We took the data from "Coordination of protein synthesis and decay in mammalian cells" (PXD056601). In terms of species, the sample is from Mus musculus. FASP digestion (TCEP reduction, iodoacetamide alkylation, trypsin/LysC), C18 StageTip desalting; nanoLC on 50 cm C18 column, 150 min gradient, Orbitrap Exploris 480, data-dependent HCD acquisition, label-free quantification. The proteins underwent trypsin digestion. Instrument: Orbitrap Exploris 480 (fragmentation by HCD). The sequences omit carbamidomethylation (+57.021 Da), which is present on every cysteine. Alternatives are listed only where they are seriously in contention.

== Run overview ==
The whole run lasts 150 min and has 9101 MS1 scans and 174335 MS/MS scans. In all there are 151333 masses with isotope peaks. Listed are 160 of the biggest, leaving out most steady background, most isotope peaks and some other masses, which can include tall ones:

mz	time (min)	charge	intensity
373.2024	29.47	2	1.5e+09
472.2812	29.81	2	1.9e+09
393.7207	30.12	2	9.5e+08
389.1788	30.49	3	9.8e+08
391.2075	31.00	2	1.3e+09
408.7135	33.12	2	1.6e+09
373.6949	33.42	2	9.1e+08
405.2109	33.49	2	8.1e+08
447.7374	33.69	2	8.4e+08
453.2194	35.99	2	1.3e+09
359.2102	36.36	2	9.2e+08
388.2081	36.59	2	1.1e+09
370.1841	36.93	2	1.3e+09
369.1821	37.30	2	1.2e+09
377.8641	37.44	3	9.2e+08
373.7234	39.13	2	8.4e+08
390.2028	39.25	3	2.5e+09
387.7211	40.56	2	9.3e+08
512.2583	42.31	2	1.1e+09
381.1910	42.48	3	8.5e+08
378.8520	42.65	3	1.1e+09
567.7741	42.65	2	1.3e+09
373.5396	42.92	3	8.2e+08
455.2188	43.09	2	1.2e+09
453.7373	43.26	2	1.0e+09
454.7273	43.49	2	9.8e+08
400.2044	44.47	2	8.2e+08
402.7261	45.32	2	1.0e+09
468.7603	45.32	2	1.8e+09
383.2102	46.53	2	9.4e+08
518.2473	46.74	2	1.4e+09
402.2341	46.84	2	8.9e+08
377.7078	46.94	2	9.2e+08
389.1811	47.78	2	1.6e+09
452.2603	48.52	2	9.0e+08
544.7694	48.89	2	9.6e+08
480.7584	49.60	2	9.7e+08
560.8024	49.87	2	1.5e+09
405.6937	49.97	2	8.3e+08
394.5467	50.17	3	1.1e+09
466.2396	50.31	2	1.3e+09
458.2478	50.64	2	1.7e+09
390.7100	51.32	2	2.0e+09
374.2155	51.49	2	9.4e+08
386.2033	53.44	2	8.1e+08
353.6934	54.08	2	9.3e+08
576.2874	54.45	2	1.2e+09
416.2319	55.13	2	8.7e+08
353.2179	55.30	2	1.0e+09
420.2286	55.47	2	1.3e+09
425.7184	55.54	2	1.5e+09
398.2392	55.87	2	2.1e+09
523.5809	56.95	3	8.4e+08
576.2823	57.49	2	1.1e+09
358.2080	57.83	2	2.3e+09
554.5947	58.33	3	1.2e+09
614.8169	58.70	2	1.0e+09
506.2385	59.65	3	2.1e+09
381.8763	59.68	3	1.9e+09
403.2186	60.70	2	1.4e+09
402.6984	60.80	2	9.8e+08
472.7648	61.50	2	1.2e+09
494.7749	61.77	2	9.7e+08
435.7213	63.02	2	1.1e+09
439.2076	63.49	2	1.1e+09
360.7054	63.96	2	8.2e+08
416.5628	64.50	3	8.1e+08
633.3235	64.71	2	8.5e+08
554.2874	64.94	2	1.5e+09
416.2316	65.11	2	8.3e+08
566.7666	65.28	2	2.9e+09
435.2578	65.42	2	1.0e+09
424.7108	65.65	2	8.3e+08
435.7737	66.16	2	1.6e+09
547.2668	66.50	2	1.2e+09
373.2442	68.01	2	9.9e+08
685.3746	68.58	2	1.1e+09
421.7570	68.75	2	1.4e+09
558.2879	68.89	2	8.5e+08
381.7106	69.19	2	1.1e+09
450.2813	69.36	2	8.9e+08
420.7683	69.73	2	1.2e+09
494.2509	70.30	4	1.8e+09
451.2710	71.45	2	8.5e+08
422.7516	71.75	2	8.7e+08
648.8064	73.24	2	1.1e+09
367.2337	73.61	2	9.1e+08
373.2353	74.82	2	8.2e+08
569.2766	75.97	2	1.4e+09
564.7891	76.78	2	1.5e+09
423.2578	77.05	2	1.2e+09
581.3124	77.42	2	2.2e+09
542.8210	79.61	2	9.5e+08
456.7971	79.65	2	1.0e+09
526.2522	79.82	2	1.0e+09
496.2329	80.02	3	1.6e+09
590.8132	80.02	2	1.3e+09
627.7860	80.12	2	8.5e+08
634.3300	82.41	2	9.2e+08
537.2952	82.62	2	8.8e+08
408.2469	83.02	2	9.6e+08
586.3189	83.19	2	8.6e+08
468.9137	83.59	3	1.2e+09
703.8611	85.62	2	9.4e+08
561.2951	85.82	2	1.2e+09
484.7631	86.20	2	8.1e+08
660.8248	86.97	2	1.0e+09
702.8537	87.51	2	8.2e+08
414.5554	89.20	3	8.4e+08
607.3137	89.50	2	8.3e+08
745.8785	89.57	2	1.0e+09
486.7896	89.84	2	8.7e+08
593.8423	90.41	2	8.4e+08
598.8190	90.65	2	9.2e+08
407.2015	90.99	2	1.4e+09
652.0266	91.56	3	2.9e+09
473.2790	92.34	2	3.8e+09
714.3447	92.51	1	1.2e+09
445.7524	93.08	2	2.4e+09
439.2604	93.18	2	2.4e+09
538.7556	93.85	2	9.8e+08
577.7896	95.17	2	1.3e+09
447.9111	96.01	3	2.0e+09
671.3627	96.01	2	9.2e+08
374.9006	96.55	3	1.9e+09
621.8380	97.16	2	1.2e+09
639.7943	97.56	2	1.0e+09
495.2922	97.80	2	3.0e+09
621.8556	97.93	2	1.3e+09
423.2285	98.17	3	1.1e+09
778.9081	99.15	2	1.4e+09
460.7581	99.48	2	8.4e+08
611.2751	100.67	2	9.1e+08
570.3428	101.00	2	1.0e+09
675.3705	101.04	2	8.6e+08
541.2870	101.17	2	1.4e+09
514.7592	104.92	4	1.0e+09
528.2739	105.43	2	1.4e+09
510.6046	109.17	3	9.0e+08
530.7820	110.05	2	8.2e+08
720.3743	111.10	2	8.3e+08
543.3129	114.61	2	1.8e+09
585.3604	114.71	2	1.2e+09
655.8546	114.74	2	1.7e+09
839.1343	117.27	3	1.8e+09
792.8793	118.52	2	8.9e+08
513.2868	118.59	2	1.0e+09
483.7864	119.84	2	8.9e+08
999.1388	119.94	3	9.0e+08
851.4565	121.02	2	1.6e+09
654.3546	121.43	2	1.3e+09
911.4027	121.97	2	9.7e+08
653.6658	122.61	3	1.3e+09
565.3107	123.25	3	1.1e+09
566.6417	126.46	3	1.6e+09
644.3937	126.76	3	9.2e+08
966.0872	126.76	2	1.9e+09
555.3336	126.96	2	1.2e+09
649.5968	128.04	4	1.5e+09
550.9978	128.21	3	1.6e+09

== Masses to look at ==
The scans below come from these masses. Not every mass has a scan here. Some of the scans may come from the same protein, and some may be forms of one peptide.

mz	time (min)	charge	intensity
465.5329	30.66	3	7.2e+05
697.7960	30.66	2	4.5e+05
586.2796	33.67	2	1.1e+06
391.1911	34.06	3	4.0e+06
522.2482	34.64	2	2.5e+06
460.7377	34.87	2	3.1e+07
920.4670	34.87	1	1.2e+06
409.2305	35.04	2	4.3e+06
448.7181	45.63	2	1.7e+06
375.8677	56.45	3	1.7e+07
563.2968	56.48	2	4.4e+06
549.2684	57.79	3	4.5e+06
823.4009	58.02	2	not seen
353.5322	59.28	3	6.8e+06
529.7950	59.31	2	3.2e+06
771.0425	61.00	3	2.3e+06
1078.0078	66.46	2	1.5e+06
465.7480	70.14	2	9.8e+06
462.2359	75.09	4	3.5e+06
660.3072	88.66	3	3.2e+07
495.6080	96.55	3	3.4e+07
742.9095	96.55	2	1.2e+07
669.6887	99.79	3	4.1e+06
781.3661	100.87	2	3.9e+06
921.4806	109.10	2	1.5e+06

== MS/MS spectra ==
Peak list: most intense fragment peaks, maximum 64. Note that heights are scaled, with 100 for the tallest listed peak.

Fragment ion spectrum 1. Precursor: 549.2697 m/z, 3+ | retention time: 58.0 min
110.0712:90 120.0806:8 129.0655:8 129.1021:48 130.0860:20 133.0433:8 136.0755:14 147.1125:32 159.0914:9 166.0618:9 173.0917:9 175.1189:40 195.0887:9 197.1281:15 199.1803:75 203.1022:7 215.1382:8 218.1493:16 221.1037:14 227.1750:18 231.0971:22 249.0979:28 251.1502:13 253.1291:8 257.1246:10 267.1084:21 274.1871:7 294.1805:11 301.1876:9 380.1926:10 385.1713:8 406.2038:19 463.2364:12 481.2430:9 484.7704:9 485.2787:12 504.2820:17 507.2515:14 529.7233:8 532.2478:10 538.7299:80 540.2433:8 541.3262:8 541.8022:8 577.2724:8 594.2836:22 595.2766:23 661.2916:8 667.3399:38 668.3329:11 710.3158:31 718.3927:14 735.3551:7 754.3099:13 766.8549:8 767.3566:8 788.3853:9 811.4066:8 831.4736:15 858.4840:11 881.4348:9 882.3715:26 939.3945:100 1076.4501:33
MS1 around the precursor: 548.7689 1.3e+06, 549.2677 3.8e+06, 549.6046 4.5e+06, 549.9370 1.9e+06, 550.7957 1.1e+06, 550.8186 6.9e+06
Fragment assignments: y1 +R at 175.1189, y4 +SSG at 406.2038, y5 +T at 507.2515, y6 +S at 594.2836, y7 +C at 754.3099, y9 +GA at 882.3715, y10 +G at 939.3945, y11 +H at 1076.4501, y11²⁺ at 538.7299, y12²⁺ +I at 595.2766, y14²⁺ +TE at 710.3158, y15²⁺ +L at 766.8549, b2 +LL at 227.1750, y11-H2O²⁺ at 529.7233, a2 at 199.1803, internal GA at 129.0655, internal HG at 195.0887, internal LT-H2O at 197.1281, internal TE-CO at 203.1022, internal LT at 215.1382, internal TE at 231.0971, internal IH at 251.1502, internal EIH at 380.1926, internal TEIH at 481.2430, immonium H at 110.0712, immonium C(cam) at 133.0433, y15²⁺ M+1 at 767.3566
Peptide call: LLTEIHGGACSTSSGR
Confidence: 0.99
Alternatives: none close

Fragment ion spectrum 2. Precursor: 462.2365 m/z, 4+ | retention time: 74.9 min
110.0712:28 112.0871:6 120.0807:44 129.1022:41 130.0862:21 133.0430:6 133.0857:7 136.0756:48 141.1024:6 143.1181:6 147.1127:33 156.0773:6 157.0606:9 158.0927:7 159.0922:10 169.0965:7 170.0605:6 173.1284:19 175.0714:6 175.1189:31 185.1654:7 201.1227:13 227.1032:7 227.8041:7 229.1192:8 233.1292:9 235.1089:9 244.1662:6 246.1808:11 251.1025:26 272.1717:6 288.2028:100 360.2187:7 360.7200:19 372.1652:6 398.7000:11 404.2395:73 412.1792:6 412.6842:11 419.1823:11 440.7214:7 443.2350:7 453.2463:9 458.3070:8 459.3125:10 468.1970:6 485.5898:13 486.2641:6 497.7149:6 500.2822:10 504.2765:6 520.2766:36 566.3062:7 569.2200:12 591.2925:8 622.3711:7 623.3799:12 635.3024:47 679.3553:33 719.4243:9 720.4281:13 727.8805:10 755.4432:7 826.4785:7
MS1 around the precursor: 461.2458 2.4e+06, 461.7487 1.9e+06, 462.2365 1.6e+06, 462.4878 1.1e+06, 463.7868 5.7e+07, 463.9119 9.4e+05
Fragment assignments: y1 +K at 147.1127, y2 +V at 246.1808, y6 at 719.4243, y6²⁺ at 360.2187, y9²⁺ +FHQ at 566.3062, y11²⁺ +PE at 679.3553, y11³⁺ at 453.2463, y12²⁺ +P at 727.8805, y12³⁺ at 485.5898, b2 +ID at 229.1192, y1-H2O at 129.1022, y1-NH3 at 130.0862, a2 at 201.1227, immonium H at 110.0712, immonium R-NH3 at 112.0871, immonium F at 120.0807, immonium Y at 136.0756
Peptide call: IDYPPEFHQRPGYVK
Confidence: 0.99
Alternatives: none close

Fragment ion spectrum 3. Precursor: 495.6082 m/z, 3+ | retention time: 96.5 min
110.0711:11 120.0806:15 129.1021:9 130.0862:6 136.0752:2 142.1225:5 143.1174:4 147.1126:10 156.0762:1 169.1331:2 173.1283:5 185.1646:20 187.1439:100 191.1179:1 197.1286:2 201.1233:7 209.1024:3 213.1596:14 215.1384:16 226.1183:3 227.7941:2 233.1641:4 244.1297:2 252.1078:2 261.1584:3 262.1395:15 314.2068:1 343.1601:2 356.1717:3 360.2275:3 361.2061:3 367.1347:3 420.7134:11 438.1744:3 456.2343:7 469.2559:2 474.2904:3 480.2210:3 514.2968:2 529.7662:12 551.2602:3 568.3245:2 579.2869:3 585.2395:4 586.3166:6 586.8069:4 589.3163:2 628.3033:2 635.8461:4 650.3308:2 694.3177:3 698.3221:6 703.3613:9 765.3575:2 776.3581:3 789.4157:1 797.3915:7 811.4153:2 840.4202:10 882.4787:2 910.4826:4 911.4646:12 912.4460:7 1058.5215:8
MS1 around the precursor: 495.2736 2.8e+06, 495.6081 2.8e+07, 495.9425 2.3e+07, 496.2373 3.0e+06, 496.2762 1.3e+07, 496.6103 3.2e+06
Fragment assignments: y1 +K at 147.1126, y2 +D at 262.1395, y3 +V at 361.2061, y4 +L at 474.2904, y5 +D at 589.3163, y6 +N at 703.3613, y7 +H at 840.4202, y7²⁺ at 420.7134, y8 +A at 911.4646, y8²⁺ at 456.2343, y9 +F at 1058.5215, y9²⁺ at 529.7662, y11²⁺ +VL at 635.8461, b2 +TI at 215.1384, b3 +V at 314.2068, y1-H2O at 129.1021, y1-NH3 at 130.0862, y2-H2O at 244.1297, b2-H2O at 197.1286, a2 at 187.1439, internal IV-CO at 185.1646, internal AH at 209.1024, internal IV at 213.1596, internal LF-CO at 233.1641, internal HN at 252.1078, internal LF at 261.1584, internal NDL at 343.1601, internal FAH at 356.1717, internal VLF at 360.2275, internal HND at 367.1347, internal AHND at 438.1744, internal LFAH at 469.2559, internal HNDL at 480.2210, immonium H at 110.0711, immonium F at 120.0806
Peptide call: TIVLFAHNDLVDK
Confidence: 0.99
Alternatives: none close

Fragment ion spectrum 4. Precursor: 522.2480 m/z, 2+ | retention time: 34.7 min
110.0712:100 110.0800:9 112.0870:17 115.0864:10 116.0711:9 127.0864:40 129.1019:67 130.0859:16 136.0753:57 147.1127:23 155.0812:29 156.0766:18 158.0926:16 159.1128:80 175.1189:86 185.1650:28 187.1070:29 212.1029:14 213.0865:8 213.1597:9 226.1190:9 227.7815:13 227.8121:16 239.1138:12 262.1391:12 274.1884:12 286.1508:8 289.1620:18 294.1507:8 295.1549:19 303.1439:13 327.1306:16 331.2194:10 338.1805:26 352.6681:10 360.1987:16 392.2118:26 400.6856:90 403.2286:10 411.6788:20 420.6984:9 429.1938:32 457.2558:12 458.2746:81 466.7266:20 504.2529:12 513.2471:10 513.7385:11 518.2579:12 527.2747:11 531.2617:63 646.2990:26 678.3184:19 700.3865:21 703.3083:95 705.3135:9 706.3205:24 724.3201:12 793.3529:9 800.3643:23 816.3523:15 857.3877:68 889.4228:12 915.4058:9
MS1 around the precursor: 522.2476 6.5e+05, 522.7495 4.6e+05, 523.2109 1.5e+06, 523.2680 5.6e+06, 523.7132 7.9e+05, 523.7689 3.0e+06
Fragment assignments: y1 +R at 175.1189, y3 +GG at 289.1620, y4 +A at 360.1987, y6 +GN at 531.2617, y7 +D at 646.2990, y8 +G at 703.3083, y9 +P at 800.3643, y9²⁺ at 400.6856, y10 +G at 857.3877, y10²⁺ at 429.1938, b2 +SV at 187.1070, y1-NH3 at 158.0926, b3-H2O at 226.1190, a2 at 159.1128, parent-H2O²⁺ at 513.2471, parent-NH3²⁺ at 513.7385, internal GP-CO at 127.0864, internal GP at 155.0812, internal GPG at 212.1029, internal GPGD at 327.1306, immonium R-NH3 at 112.0870
Peptide call: SVGPGDGNAGGR
Confidence: 0.99
Alternatives: none close

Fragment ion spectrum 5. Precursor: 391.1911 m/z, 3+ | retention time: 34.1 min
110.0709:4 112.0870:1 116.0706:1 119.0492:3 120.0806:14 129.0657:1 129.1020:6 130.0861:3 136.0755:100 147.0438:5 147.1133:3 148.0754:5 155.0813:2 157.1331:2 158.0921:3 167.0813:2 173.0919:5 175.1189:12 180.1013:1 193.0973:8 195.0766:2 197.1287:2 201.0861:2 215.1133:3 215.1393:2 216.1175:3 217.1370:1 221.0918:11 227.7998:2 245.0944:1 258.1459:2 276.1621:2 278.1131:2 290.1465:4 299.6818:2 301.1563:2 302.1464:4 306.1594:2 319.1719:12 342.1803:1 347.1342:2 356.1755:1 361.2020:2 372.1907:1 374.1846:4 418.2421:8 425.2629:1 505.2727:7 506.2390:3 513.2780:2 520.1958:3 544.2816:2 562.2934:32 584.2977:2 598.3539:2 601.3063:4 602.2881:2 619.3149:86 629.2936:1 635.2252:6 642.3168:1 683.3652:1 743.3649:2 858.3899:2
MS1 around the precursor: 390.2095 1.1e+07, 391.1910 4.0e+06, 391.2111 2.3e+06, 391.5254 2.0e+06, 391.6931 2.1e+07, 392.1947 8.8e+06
Fragment assignments: y1 +K at 147.1133, y4 +HTQ at 513.2780, y5 +E at 642.3168, y6 +T at 743.3649, y6²⁺ at 372.1907, y7 +D at 858.3899, b2 +AE at 201.0861, y1-H2O at 129.1020, y1-NH3 at 130.0861, y2-NH3 at 258.1459, y3-NH3²⁺ at 180.1013, a2 at 173.0919, immonium H at 110.0709
Peptide call: AELDTEHTQK
Confidence: 0.90
Alternatives: none close
Probably co-isolated: YGGSVGSR [z=2] - y1 at 175.1189, b2 at 221.0918, b3 at 278.1131, y3 at 319.1719, y4 at 418.2421, y5 at 505.2727, y6 at 562.2934, y7 at 619.3149

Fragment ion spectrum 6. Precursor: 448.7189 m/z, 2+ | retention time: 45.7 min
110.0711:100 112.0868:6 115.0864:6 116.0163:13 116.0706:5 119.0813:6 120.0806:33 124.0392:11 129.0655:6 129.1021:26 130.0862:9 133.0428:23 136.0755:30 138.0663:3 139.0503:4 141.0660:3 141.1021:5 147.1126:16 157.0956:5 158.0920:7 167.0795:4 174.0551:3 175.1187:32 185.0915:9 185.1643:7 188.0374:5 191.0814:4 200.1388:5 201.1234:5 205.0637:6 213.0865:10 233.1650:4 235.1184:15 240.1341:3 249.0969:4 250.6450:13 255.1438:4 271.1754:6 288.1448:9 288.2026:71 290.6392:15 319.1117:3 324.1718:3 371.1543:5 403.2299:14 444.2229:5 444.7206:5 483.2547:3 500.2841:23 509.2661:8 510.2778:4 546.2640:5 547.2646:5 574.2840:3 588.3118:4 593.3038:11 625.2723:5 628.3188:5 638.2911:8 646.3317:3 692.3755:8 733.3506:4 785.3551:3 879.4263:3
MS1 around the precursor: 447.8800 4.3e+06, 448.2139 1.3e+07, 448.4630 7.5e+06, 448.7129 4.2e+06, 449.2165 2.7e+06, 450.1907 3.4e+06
Fragment assignments: y1 +R at 175.1187, y5 at 593.3038, y6 +V at 692.3755, b2 +GM(+15.99) at 205.0637, b6 at 625.2723, y1-NH3 at 158.0920, y2-NH3 at 255.1438, b2-CH4SO at 141.0660, b3-CH4SO at 240.1341, immonium R-NH3 at 112.0868, immonium Y at 136.0755
Peptide call: GM(+15.99)VSAYPR
Confidence: 0.99
Alternatives: none close

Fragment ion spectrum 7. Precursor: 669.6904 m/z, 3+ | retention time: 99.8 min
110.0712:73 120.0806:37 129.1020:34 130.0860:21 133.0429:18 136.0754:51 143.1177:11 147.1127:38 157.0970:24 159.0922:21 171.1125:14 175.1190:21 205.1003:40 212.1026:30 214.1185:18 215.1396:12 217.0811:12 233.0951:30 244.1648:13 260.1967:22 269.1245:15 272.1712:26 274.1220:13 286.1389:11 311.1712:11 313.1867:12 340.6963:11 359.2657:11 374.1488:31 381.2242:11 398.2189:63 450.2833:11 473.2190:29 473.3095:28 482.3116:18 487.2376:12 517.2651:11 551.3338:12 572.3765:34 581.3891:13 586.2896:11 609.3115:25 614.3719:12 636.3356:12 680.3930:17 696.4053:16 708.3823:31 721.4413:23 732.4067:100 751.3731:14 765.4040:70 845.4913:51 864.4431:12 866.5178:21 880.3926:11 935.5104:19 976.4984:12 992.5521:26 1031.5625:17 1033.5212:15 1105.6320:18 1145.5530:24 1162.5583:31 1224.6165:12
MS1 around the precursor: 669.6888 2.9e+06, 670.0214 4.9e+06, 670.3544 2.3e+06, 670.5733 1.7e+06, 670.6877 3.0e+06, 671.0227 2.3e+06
Fragment assignments: y1 +K at 147.1127, y2 +L at 260.1967, y3 +V at 359.2657, y4 +N at 473.3095, y5 +V at 572.3765, y6 +C at 732.4067, y7 +I at 845.4913, y9 +GE at 1031.5625, b3 +IFH at 398.2189, b5 +PN at 609.3115, b6 +V at 708.3823, b7 +G at 765.4040, b9 +PN at 976.4984, b10 +G at 1033.5212, b10²⁺ at 517.2651, b11 +E at 1162.5583, y1-H2O at 129.1020, y1-NH3 at 130.0860, internal VG at 157.0970, internal PN at 212.1026, internal NV at 214.1185, internal GPN at 269.1245, internal IC at 274.1220, internal PNV at 311.1712, internal VNV at 313.1867, internal CVN at 374.1488, internal CVNV at 473.2190, immonium H at 110.0712, immonium F at 120.0806, immonium C(cam) at 133.0429
Peptide call: IFHPNVGPNGEICVNVLK
Confidence: 0.99
Alternatives: none close

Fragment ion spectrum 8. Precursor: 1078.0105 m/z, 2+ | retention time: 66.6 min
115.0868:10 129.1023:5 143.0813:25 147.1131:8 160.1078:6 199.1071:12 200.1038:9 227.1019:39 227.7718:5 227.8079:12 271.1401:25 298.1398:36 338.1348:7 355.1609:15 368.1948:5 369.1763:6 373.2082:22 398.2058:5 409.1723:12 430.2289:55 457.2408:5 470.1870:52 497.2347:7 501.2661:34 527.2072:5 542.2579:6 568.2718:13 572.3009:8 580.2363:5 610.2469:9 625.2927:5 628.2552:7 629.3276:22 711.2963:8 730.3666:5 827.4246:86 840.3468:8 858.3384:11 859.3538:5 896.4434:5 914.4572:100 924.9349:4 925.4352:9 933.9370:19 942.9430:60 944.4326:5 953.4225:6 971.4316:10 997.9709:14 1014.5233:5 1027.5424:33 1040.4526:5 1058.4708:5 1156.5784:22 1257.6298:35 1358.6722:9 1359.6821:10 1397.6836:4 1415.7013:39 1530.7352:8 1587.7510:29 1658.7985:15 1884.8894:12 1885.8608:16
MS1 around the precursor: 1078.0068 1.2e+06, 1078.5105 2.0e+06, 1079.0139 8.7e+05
Fragment assignments: y1 +K at 147.1131, y3 +PE at 373.2082, y4 +G at 430.2289, y5 +A at 501.2661, y6 +A at 572.3009, y7 +G at 629.3276, y8 +T at 730.3666, y9 +P at 827.4246, y10 +S at 914.4572, y11 +I at 1027.5424, y12 +E at 1156.5784, y13 +T at 1257.6298, y14 +T at 1358.6722, y15 +G at 1415.7013, y16 +D at 1530.7352, y17 +G at 1587.7510, y18 +A at 1658.7985, y20 +PE at 1884.8894, y20²⁺ at 942.9430, b2 +AA at 143.0813, b3 +Q at 271.1401, b4 +P at 368.1948, b5 +E at 497.2347, b6 +A at 568.2718, b7 +G at 625.2927, y1-H2O at 129.1023, y10-H2O at 896.4434, y15-H2O at 1397.6836, y20-H2O²⁺ at 933.9370, y21-H2O²⁺ at 997.9709, a2 at 115.0868, internal PT at 199.1071, internal AQ at 200.1038, internal PE at 227.1019, internal PEA at 298.1398, internal QPE at 355.1609, internal PTGAA at 398.2058, internal PEAGD at 470.1870, internal PEAGDG at 527.2072, y14 M+1 at 1359.6821
Peptide call: AAQPEAGDGTTEISPTGAAGPEK
Confidence: 0.99
Alternatives: none close

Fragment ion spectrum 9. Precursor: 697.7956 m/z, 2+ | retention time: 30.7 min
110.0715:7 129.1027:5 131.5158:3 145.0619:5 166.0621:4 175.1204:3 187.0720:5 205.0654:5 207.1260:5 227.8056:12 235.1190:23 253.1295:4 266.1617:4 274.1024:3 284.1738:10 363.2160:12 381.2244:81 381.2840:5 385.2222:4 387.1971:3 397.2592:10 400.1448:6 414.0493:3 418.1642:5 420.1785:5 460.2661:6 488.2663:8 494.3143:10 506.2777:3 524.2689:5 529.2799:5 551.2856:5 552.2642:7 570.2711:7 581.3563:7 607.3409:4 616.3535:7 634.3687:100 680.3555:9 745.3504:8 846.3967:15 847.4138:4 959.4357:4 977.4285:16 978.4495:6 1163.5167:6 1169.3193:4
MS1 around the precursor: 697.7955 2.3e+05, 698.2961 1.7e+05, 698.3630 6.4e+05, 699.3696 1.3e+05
Fragment assignments: y3 +HTK at 385.2222, y5 +GS at 529.2799, y7 +SE at 745.3504, y8 +T at 846.3967, y9 +M at 977.4285, y11 +GE at 1163.5167, b2 +SG at 145.0619, b5 +SGE at 418.1642, y1-H2O at 129.1027, y9-H2O at 959.4357, b5-H2O at 400.1448, immonium H at 110.0715
Peptide call: SGSGEMTSEGSHTK
Confidence: 0.98
Alternatives: none close

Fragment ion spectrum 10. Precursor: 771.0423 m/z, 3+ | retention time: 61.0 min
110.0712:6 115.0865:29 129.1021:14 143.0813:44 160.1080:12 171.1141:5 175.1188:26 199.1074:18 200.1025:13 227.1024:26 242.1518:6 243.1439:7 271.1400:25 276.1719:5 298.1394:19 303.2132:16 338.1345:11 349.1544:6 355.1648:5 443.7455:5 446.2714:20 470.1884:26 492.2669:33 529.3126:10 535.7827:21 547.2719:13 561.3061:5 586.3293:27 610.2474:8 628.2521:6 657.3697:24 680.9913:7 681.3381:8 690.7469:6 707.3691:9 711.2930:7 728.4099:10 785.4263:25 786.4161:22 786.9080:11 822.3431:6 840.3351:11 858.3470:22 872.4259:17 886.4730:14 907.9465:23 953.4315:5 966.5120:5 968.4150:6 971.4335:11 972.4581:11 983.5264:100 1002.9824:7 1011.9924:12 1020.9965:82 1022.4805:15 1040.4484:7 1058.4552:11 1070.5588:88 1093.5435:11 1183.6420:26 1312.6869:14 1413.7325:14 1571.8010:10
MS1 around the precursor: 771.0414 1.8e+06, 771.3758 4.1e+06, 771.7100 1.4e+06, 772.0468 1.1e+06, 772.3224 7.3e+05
Compared with scan 8, the neutral mass is about 156.10 Da heavier. Recurring here: scan 8's b2 and b3. Moved by the same mass: scan 8's y1 to 303.2132 (y2 here), y3 to 529.3126 (y4 here), y4 to 586.3293 (y5 here), y5 to 657.3697 (y6 here), y6 to 728.4099 (y7 here).
Fragment assignments: y1 +R at 175.1188, y2 +K at 303.2132, y4 +PE at 529.3126, y5 +G at 586.3293, y6 +A at 657.3697, y7 +A at 728.4099, y8 +G at 785.4263, y9 +T at 886.4730, y9²⁺ at 443.7455, y10 +P at 983.5264, y10²⁺ at 492.2669, y11 +S at 1070.5588, y11²⁺ at 535.7827, y12 +I at 1183.6420, y13 +E at 1312.6869, y14 +T at 1413.7325, y14²⁺ at 707.3691, y16 +GT at 1571.8010, y18²⁺ +GD at 872.4259, y19²⁺ +A at 907.9465, y21²⁺ +PE at 1020.9965, b2 +AA at 143.0813, b3 +Q at 271.1400, y21-H2O²⁺ at 1011.9924, a2 at 115.0865, a3 at 243.1439, internal PT-CO at 171.1141, internal PT at 199.1074, internal AQ at 200.1025, internal PE at 227.1024, internal PEA at 298.1394, internal PEAGD at 470.1884
Peptide call: AAQPEAGDGTTEISPTGAAGPEKR
Confidence: 0.99
Alternatives: none close

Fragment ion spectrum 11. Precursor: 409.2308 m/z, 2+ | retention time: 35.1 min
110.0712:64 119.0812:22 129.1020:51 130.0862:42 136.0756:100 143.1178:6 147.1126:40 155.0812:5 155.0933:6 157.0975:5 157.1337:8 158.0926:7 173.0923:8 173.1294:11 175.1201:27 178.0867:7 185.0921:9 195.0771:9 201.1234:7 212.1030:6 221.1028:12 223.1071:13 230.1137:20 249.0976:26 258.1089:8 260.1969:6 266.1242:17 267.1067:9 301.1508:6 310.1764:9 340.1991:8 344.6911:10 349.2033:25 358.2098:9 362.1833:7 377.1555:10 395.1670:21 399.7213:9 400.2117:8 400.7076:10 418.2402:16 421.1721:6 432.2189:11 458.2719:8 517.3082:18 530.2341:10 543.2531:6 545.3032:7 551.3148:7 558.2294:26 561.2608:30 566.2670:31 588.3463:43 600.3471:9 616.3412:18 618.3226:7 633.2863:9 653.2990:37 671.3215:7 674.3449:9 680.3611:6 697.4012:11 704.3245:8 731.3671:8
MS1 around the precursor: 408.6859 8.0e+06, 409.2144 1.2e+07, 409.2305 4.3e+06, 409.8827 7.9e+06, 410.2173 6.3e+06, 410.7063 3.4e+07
Fragment assignments: y1 +R at 175.1201, y4 +VSG at 418.2402, y5 +V at 517.3082, y6 +A at 588.3463, b2 +TQ at 230.1137, b3 +A at 301.1508, y1-NH3 at 158.0926, b2-H2O at 212.1030
Peptide call: TQAVVSGR
Confidence: 0.90
Alternatives: none close

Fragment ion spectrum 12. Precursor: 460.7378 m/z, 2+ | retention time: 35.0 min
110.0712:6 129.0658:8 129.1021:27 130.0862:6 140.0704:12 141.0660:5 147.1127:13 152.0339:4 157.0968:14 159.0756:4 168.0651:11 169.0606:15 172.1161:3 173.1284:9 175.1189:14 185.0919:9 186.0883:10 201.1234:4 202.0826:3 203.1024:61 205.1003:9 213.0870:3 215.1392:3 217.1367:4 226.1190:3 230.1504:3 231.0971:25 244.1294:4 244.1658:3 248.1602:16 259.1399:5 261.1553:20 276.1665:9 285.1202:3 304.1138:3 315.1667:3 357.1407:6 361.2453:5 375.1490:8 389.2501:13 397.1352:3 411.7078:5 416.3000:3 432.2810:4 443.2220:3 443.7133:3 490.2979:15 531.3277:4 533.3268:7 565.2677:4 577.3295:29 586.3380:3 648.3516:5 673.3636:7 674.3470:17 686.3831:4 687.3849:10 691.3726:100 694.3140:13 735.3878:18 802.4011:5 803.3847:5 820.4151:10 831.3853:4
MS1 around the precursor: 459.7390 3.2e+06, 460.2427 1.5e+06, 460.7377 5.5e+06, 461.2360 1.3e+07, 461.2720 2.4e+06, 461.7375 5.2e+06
Fragment assignments: y1 +K at 147.1127, y2 +T at 248.1602, y3 +I at 361.2453, y4 +A at 432.2810, y5 +T at 533.3268, y6 +D at 648.3516, y7 +S at 735.3878, b2 +GQ at 186.0883, y1-H2O at 129.1021, y1-NH3 at 130.0862, y2-H2O at 230.1504, b2-NH3 at 169.0606
Peptide call: GQSDTAITK
Confidence: 0.99
Alternatives: none close

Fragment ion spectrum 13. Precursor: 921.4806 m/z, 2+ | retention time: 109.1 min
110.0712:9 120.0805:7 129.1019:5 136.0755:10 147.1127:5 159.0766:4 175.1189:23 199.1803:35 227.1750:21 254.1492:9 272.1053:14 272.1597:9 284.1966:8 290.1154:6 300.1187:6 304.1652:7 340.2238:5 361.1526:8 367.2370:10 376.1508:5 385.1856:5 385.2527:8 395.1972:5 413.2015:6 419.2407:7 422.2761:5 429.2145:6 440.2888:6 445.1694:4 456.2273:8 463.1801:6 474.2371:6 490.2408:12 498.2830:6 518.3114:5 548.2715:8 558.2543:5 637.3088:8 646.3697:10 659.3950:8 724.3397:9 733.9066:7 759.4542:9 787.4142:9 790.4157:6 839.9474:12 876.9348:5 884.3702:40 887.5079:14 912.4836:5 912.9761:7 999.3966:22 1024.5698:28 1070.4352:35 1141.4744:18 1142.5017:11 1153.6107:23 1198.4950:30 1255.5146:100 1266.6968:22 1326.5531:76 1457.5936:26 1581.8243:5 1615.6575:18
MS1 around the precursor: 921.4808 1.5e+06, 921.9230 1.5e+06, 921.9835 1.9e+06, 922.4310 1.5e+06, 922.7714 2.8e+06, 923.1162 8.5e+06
Fragment assignments: y3 +RPF at 419.2407, y4 +V at 518.3114, y5 +Q at 646.3697, y6 +I at 759.4542, y7 +Q at 887.5079, y8 +H at 1024.5698, y9 +E at 1153.6107, y10 +L at 1266.6968, y12²⁺ +SI at 733.9066, y13 +D at 1581.8243, y14²⁺ +P at 839.9474, b3 +YPD at 376.1508, b4 +S at 463.1801, b13²⁺ at 790.4157, b4-H2O at 445.1694, b5-H2O at 558.2543, parent-H2O²⁺ at 912.4836, parent-NH3²⁺ at 912.9761, internal PDS at 300.1187, internal PDSI at 413.2015, immonium H at 110.0712, immonium F at 120.0805, immonium Y at 136.0755
Peptide call: YPDSILEHQIQVRPF
Confidence: 0.99
Alternatives: none close

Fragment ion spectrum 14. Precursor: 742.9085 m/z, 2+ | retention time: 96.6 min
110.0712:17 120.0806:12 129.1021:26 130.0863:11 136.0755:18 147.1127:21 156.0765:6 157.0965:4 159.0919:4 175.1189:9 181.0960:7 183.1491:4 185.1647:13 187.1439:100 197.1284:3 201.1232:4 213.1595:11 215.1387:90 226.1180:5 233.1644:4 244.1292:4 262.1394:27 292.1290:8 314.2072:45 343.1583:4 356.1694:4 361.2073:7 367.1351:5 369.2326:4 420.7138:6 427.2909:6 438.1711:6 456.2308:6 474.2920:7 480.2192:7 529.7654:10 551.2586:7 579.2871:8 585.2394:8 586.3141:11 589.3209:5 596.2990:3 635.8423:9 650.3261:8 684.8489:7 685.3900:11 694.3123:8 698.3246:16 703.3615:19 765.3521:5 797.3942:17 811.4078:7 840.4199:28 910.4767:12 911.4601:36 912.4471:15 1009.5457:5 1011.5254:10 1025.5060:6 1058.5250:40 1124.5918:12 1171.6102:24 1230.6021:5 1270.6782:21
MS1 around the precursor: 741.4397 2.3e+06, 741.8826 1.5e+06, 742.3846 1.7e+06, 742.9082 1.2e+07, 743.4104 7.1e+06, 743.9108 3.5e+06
Same neutral mass as scan 3, at another charge and at about the same time. Recurring here: scan 3's y6, y7, y7²⁺, y8, y8²⁺, y9, y9²⁺ and y11²⁺.
Fragment assignments: y1 +K at 147.1127, y2 +D at 262.1394, y3 +V at 361.2073, y4 +L at 474.2920, y5 +D at 589.3209, y6 +N at 703.3615, y7 +H at 840.4199, y7²⁺ at 420.7138, y8 +A at 911.4601, y8²⁺ at 456.2308, y9 +F at 1058.5250, y9²⁺ at 529.7654, y10 +L at 1171.6102, y10²⁺ at 586.3141, y11 +V at 1270.6782, y11²⁺ at 635.8423, b2 +TI at 215.1387, b3 +V at 314.2072, b4 +L at 427.2909, b9 at 1011.5254, y1-H2O at 129.1021, y1-NH3 at 130.0863, y2-H2O at 244.1292, b2-H2O at 197.1284, a2 at 187.1439, internal IV-CO at 185.1647, internal IV at 213.1595, internal NDL at 343.1583, internal FAH at 356.1694, internal HND at 367.1351, internal AHND at 438.1711, internal HNDL at 480.2192, immonium H at 110.0712, immonium F at 120.0806
Peptide call: TIVLFAHNDLVDK
Confidence: 0.99
Alternatives: none close

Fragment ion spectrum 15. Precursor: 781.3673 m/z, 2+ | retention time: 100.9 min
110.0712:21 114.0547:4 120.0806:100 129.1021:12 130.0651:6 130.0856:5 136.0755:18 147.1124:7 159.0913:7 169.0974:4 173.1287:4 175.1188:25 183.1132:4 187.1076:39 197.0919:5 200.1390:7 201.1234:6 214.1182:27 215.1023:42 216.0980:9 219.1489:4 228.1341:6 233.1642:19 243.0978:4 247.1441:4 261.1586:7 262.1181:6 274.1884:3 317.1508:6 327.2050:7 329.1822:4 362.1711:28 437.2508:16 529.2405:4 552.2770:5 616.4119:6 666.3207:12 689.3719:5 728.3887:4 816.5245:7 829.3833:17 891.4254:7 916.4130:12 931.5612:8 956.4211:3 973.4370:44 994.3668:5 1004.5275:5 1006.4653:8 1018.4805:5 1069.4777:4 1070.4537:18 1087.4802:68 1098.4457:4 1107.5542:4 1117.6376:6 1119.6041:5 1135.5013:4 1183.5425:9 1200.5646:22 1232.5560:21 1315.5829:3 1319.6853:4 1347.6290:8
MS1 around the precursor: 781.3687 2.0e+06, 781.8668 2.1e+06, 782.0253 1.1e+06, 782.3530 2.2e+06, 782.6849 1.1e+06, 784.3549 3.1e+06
Fragment assignments: y1 +R at 175.1188, y2 +V at 274.1884, y3 +Y at 437.2508, y4 +D at 552.2770, y5 +N at 666.3207, y6 +Y at 829.3833, y7 +S at 916.4130, y8 +G at 973.4370, y9 +N at 1087.4802, y10 +L at 1200.5646, y11 +F at 1347.6290, b2 +DV at 215.1023, b3 +F at 362.1711, y9-H2O at 1069.4777, y9-NH3 at 1070.4537, y10-NH3 at 1183.5425, b2-H2O at 197.0919, a2 at 187.1076, internal LN-CO at 200.1390, internal VF-CO at 219.1489, internal LN at 228.1341, internal FL-CO at 233.1642, internal VF at 247.1441, internal FL at 261.1586, immonium F at 120.0806, immonium Y at 136.0755
Peptide call: DVFLNGSYNDYVR
Confidence: 0.99
Alternatives: none close
Probably co-isolated: VNIVFNYDM(+15.99)PEDSDTYLHR [z=3] - b2 at 214.1182, b3 at 327.2050, y5 at 689.3719, y7 at 891.4254, y8 at 1006.4653, y9 at 1135.5013, y10 at 1232.5560

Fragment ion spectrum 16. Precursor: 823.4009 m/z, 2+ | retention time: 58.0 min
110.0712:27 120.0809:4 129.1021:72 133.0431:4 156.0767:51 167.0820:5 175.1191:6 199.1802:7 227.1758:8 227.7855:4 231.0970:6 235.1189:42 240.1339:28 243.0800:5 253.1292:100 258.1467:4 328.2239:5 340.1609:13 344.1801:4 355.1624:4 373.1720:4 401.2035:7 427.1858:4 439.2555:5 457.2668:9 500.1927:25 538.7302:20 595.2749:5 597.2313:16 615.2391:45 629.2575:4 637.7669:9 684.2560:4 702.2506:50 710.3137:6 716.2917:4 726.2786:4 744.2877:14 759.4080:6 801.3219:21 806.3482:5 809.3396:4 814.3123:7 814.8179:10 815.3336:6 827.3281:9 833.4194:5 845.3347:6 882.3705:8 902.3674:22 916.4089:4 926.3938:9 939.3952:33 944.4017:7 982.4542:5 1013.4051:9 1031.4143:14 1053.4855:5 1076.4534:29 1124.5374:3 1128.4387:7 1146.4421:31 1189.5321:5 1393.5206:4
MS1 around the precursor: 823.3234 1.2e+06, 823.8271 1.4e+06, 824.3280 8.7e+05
Same neutral mass as scan 1, in a different charge state and at about the same time. Shared peaks include that scan's b2, y1, y9, y10, y11, y11²⁺, y12²⁺ and y14²⁺.
Fragment assignments: y1 +R at 175.1191, y9 at 882.3705, y10 +G at 939.3952, y11 +H at 1076.4534, y11²⁺ at 538.7302, y12 +I at 1189.5321, y12²⁺ at 595.2749, y14²⁺ +TE at 710.3137, b2 +LL at 227.1758, b3 +T at 328.2239, b4 +E at 457.2668, b4-H2O at 439.2555, a2 at 199.1802, immonium H at 110.0712, immonium C(cam) at 133.0431
Peptide call: LLTEIHGGACSTSSGR
Confidence: 0.90
Alternatives: none close

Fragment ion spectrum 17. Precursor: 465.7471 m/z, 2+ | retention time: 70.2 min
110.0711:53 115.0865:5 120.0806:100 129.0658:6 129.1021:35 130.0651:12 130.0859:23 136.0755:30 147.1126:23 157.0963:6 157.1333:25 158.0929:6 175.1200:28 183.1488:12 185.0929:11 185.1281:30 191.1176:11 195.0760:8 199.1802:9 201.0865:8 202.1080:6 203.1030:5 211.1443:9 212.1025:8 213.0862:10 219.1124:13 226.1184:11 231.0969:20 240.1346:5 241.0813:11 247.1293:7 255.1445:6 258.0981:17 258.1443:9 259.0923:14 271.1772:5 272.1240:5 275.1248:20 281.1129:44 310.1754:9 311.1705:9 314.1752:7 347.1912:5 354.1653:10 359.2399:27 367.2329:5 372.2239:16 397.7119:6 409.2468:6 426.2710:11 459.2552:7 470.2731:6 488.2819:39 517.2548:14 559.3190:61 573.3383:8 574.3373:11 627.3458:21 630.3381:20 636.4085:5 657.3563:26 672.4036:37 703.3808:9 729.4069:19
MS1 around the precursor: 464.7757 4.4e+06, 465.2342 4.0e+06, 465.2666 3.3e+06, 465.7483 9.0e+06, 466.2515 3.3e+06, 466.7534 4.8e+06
Fragment assignments: y1 +R at 175.1200, y3 +AL at 359.2399, y4 +E at 488.2819, y5 +A at 559.3190, y6 +L at 672.4036, b2 +EE at 259.0923, y1-NH3 at 158.0929, y2-NH3 at 271.1772, y4-H2O at 470.2731, b2-H2O at 241.0813, b3-H2O at 354.1653, a2 at 231.0969, internal AEA at 272.1240
Peptide call: EELAEALR
Confidence: 0.99
Alternatives: none close

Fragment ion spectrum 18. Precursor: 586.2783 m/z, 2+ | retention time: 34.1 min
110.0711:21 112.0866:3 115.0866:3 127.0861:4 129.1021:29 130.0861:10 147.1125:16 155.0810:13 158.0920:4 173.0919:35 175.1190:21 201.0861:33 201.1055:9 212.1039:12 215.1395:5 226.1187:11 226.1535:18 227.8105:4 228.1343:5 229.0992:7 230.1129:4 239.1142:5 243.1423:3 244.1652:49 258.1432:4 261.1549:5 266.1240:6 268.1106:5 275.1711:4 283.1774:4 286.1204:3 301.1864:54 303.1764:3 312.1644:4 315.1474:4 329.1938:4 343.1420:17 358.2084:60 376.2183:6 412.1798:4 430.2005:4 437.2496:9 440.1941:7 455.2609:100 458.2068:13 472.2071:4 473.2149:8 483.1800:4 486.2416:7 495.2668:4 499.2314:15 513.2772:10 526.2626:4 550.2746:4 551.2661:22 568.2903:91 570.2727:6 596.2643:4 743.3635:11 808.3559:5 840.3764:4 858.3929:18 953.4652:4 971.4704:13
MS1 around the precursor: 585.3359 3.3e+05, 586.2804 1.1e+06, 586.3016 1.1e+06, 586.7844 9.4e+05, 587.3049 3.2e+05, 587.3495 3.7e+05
The same neutral mass as scan 5, at another charge and at about the same time. Shared peaks include that scan's b2, y1, y4, y6 and y7.
Fragment assignments: y1 +K at 147.1125, y2 +Q at 275.1711, y3 +T at 376.2183, y4 +H at 513.2772, y6 +TE at 743.3635, y7 +D at 858.3929, y8 +L at 971.4704, y8²⁺ at 486.2416, b2 +AE at 201.0861, y1-H2O at 129.1021, y1-NH3 at 130.0861, y2-NH3 at 258.1432, y3-H2O at 358.2084, y4-H2O at 495.2668, y7-H2O at 840.3764, y8-H2O at 953.4652, b8-H2O²⁺ at 440.1941, a2 at 173.0919, internal DTEH at 483.1800, immonium H at 110.0711
Peptide call: AELDTEHTQK
Confidence: 0.90
Alternatives: none close

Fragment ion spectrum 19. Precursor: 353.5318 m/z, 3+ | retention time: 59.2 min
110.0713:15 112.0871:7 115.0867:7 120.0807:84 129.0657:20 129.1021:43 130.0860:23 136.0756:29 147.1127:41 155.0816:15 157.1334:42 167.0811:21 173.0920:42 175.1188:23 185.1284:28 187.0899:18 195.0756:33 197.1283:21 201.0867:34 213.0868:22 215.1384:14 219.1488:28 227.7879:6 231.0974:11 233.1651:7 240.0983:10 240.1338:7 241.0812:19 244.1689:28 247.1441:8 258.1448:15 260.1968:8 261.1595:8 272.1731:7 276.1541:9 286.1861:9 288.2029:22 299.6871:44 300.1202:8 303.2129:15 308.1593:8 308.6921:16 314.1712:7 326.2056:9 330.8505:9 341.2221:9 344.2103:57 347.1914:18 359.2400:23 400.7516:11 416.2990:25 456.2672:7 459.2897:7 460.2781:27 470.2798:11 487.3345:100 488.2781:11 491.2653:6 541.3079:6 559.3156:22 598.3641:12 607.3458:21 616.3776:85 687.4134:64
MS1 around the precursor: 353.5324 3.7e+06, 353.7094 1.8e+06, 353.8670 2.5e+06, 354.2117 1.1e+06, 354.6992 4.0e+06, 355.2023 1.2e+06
Compared with scan 17, this peptide measures about 128.09 Da heavier. Shifted by that mass: scan 17's y1 to 303.2129 (y2 here), y3 to 487.3345 (y4 here), y4 to 616.3776 (y5 here), y5 to 687.4134 (y6 here).
Fragment assignments: y1 +K at 147.1127, y2 +R at 303.2129, y3 +L at 416.2990, y4 +A at 487.3345, y4²⁺ at 244.1689, y5 +E at 616.3776, y5²⁺ at 308.6921, y6 +A at 687.4134, y6²⁺ at 344.2103, y7²⁺ +L at 400.7516, y1-H2O at 129.1021, y1-NH3 at 130.0860, y2-NH3 at 286.1861, y5-H2O at 598.3641, y5-H2O²⁺ at 299.6871, y8-H2O²⁺ at 456.2672, b2-H2O at 241.0812, a2 at 231.0974, internal LA-CO at 157.1334, internal AE-CO at 173.0920, internal LA at 185.1284, internal AE at 201.0867, internal ELA at 314.1712, immonium R-NH3 at 112.0871
Peptide call: EELAEALRK
Confidence: 0.99
Alternatives: none close

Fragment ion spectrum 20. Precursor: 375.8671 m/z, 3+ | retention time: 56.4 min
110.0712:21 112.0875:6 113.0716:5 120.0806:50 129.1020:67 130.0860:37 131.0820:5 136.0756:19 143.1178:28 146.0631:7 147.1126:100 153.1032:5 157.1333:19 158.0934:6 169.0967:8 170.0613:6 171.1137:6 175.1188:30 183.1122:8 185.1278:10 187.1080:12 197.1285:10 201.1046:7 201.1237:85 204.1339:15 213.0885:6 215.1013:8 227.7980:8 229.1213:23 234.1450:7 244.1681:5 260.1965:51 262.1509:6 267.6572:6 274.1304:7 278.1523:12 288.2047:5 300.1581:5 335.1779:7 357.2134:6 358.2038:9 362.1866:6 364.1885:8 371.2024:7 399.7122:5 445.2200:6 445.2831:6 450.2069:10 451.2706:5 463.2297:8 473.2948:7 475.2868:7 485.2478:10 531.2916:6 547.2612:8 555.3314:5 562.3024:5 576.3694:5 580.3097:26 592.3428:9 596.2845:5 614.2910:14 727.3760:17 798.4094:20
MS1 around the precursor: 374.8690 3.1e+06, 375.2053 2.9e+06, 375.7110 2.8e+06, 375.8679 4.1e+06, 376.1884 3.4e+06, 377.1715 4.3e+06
Fragment assignments: y1 +K at 147.1126, y2 +S at 234.1450, y3 +H at 371.2024, y4 +N at 485.2478, y5 +E at 614.2910, y6 +L at 727.3760, y6²⁺ at 364.1885, y7 +A at 798.4094, y7²⁺ at 399.7122, b2 +VD at 215.1013, y1-H2O at 129.1020, y1-NH3 at 130.0860, y5-H2O at 596.2845, a2 at 187.1080, internal DLA at 300.1581, immonium H at 110.0712
Peptide call: VDLALENHSK
Confidence: 0.99
Alternatives: none close

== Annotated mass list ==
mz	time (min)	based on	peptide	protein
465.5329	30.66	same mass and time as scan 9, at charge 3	SGSGEMTSEGSHTK	Bltp3b
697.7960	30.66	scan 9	SGSGEMTSEGSHTK	Bltp3b
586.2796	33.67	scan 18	AELDTEHTQK	Dtnbp1
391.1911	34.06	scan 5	AELDTEHTQK	Dtnbp1
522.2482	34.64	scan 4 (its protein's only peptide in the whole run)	SVGPGDGNAGGR	Sowahc (rests on one peptide)
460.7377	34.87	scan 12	GQSDTAITK	Mcm4
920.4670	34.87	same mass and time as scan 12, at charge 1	GQSDTAITK	Mcm4
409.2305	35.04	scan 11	TQAVVSGR	Ythdc1
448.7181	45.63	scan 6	GM(+15.99)VSAYPR	Mcm4
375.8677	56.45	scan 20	VDLALENHSK	Nop53
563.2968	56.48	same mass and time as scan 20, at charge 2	VDLALENHSK	Nop53
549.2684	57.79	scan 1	LLTEIHGGACSTSSGR	Ube2s
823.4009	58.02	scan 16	LLTEIHGGACSTSSGR	Ube2s
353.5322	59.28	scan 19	EELAEALRK	Mcm4
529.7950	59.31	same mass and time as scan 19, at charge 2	EELAEALRK	Mcm4
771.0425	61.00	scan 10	AAQPEAGDGTTEISPTGAAGPEKR	a variant or close relative of Nop53
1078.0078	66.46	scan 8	AAQPEAGDGTTEISPTGAAGPEK	a variant or close relative of Nop53
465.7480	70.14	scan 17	EELAEALR	Mcm4
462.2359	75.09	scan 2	IDYPPEFHQRPGYVK	Ythdc1
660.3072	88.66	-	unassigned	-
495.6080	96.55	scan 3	TIVLFAHNDLVDK	Mcm4
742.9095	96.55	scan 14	TIVLFAHNDLVDK	Mcm4
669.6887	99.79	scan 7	IFHPNVGPNGEICVNVLK	Ube2s
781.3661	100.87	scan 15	DVFLNGSYNDYVR	Ythdc1
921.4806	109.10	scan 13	YPDSILEHQIQVRPF	Mcm4

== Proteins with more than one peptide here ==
- Scans 1, 7 and 16: 2 peptides of Ubiquitin-conjugating enzyme E2 S (Ube2s, Q921J4). These scans cover residues 83-100 and 150-165 of its 223 residues.
- Scans 2, 11 and 15: 3 peptides of YTH domain-containing protein 1 (Ythdc1, E9Q5K9). These scans cover residues 552-566, 591-603 and 676-683 of its 736 residues.
- Scans 3, 6, 12, 13, 14, 17 and 19: 6 peptides of DNA replication licensing factor MCM4 (Mcm4, P49717). These scans cover residues 248-262, 368-380, 724-731, 798-806 and 828-836 of its 862 residues.
- Scans 8, 10 and 20: 3 peptides of Ribosome biogenesis protein NOP53 (Nop53, Q8BK35) or of its close relatives.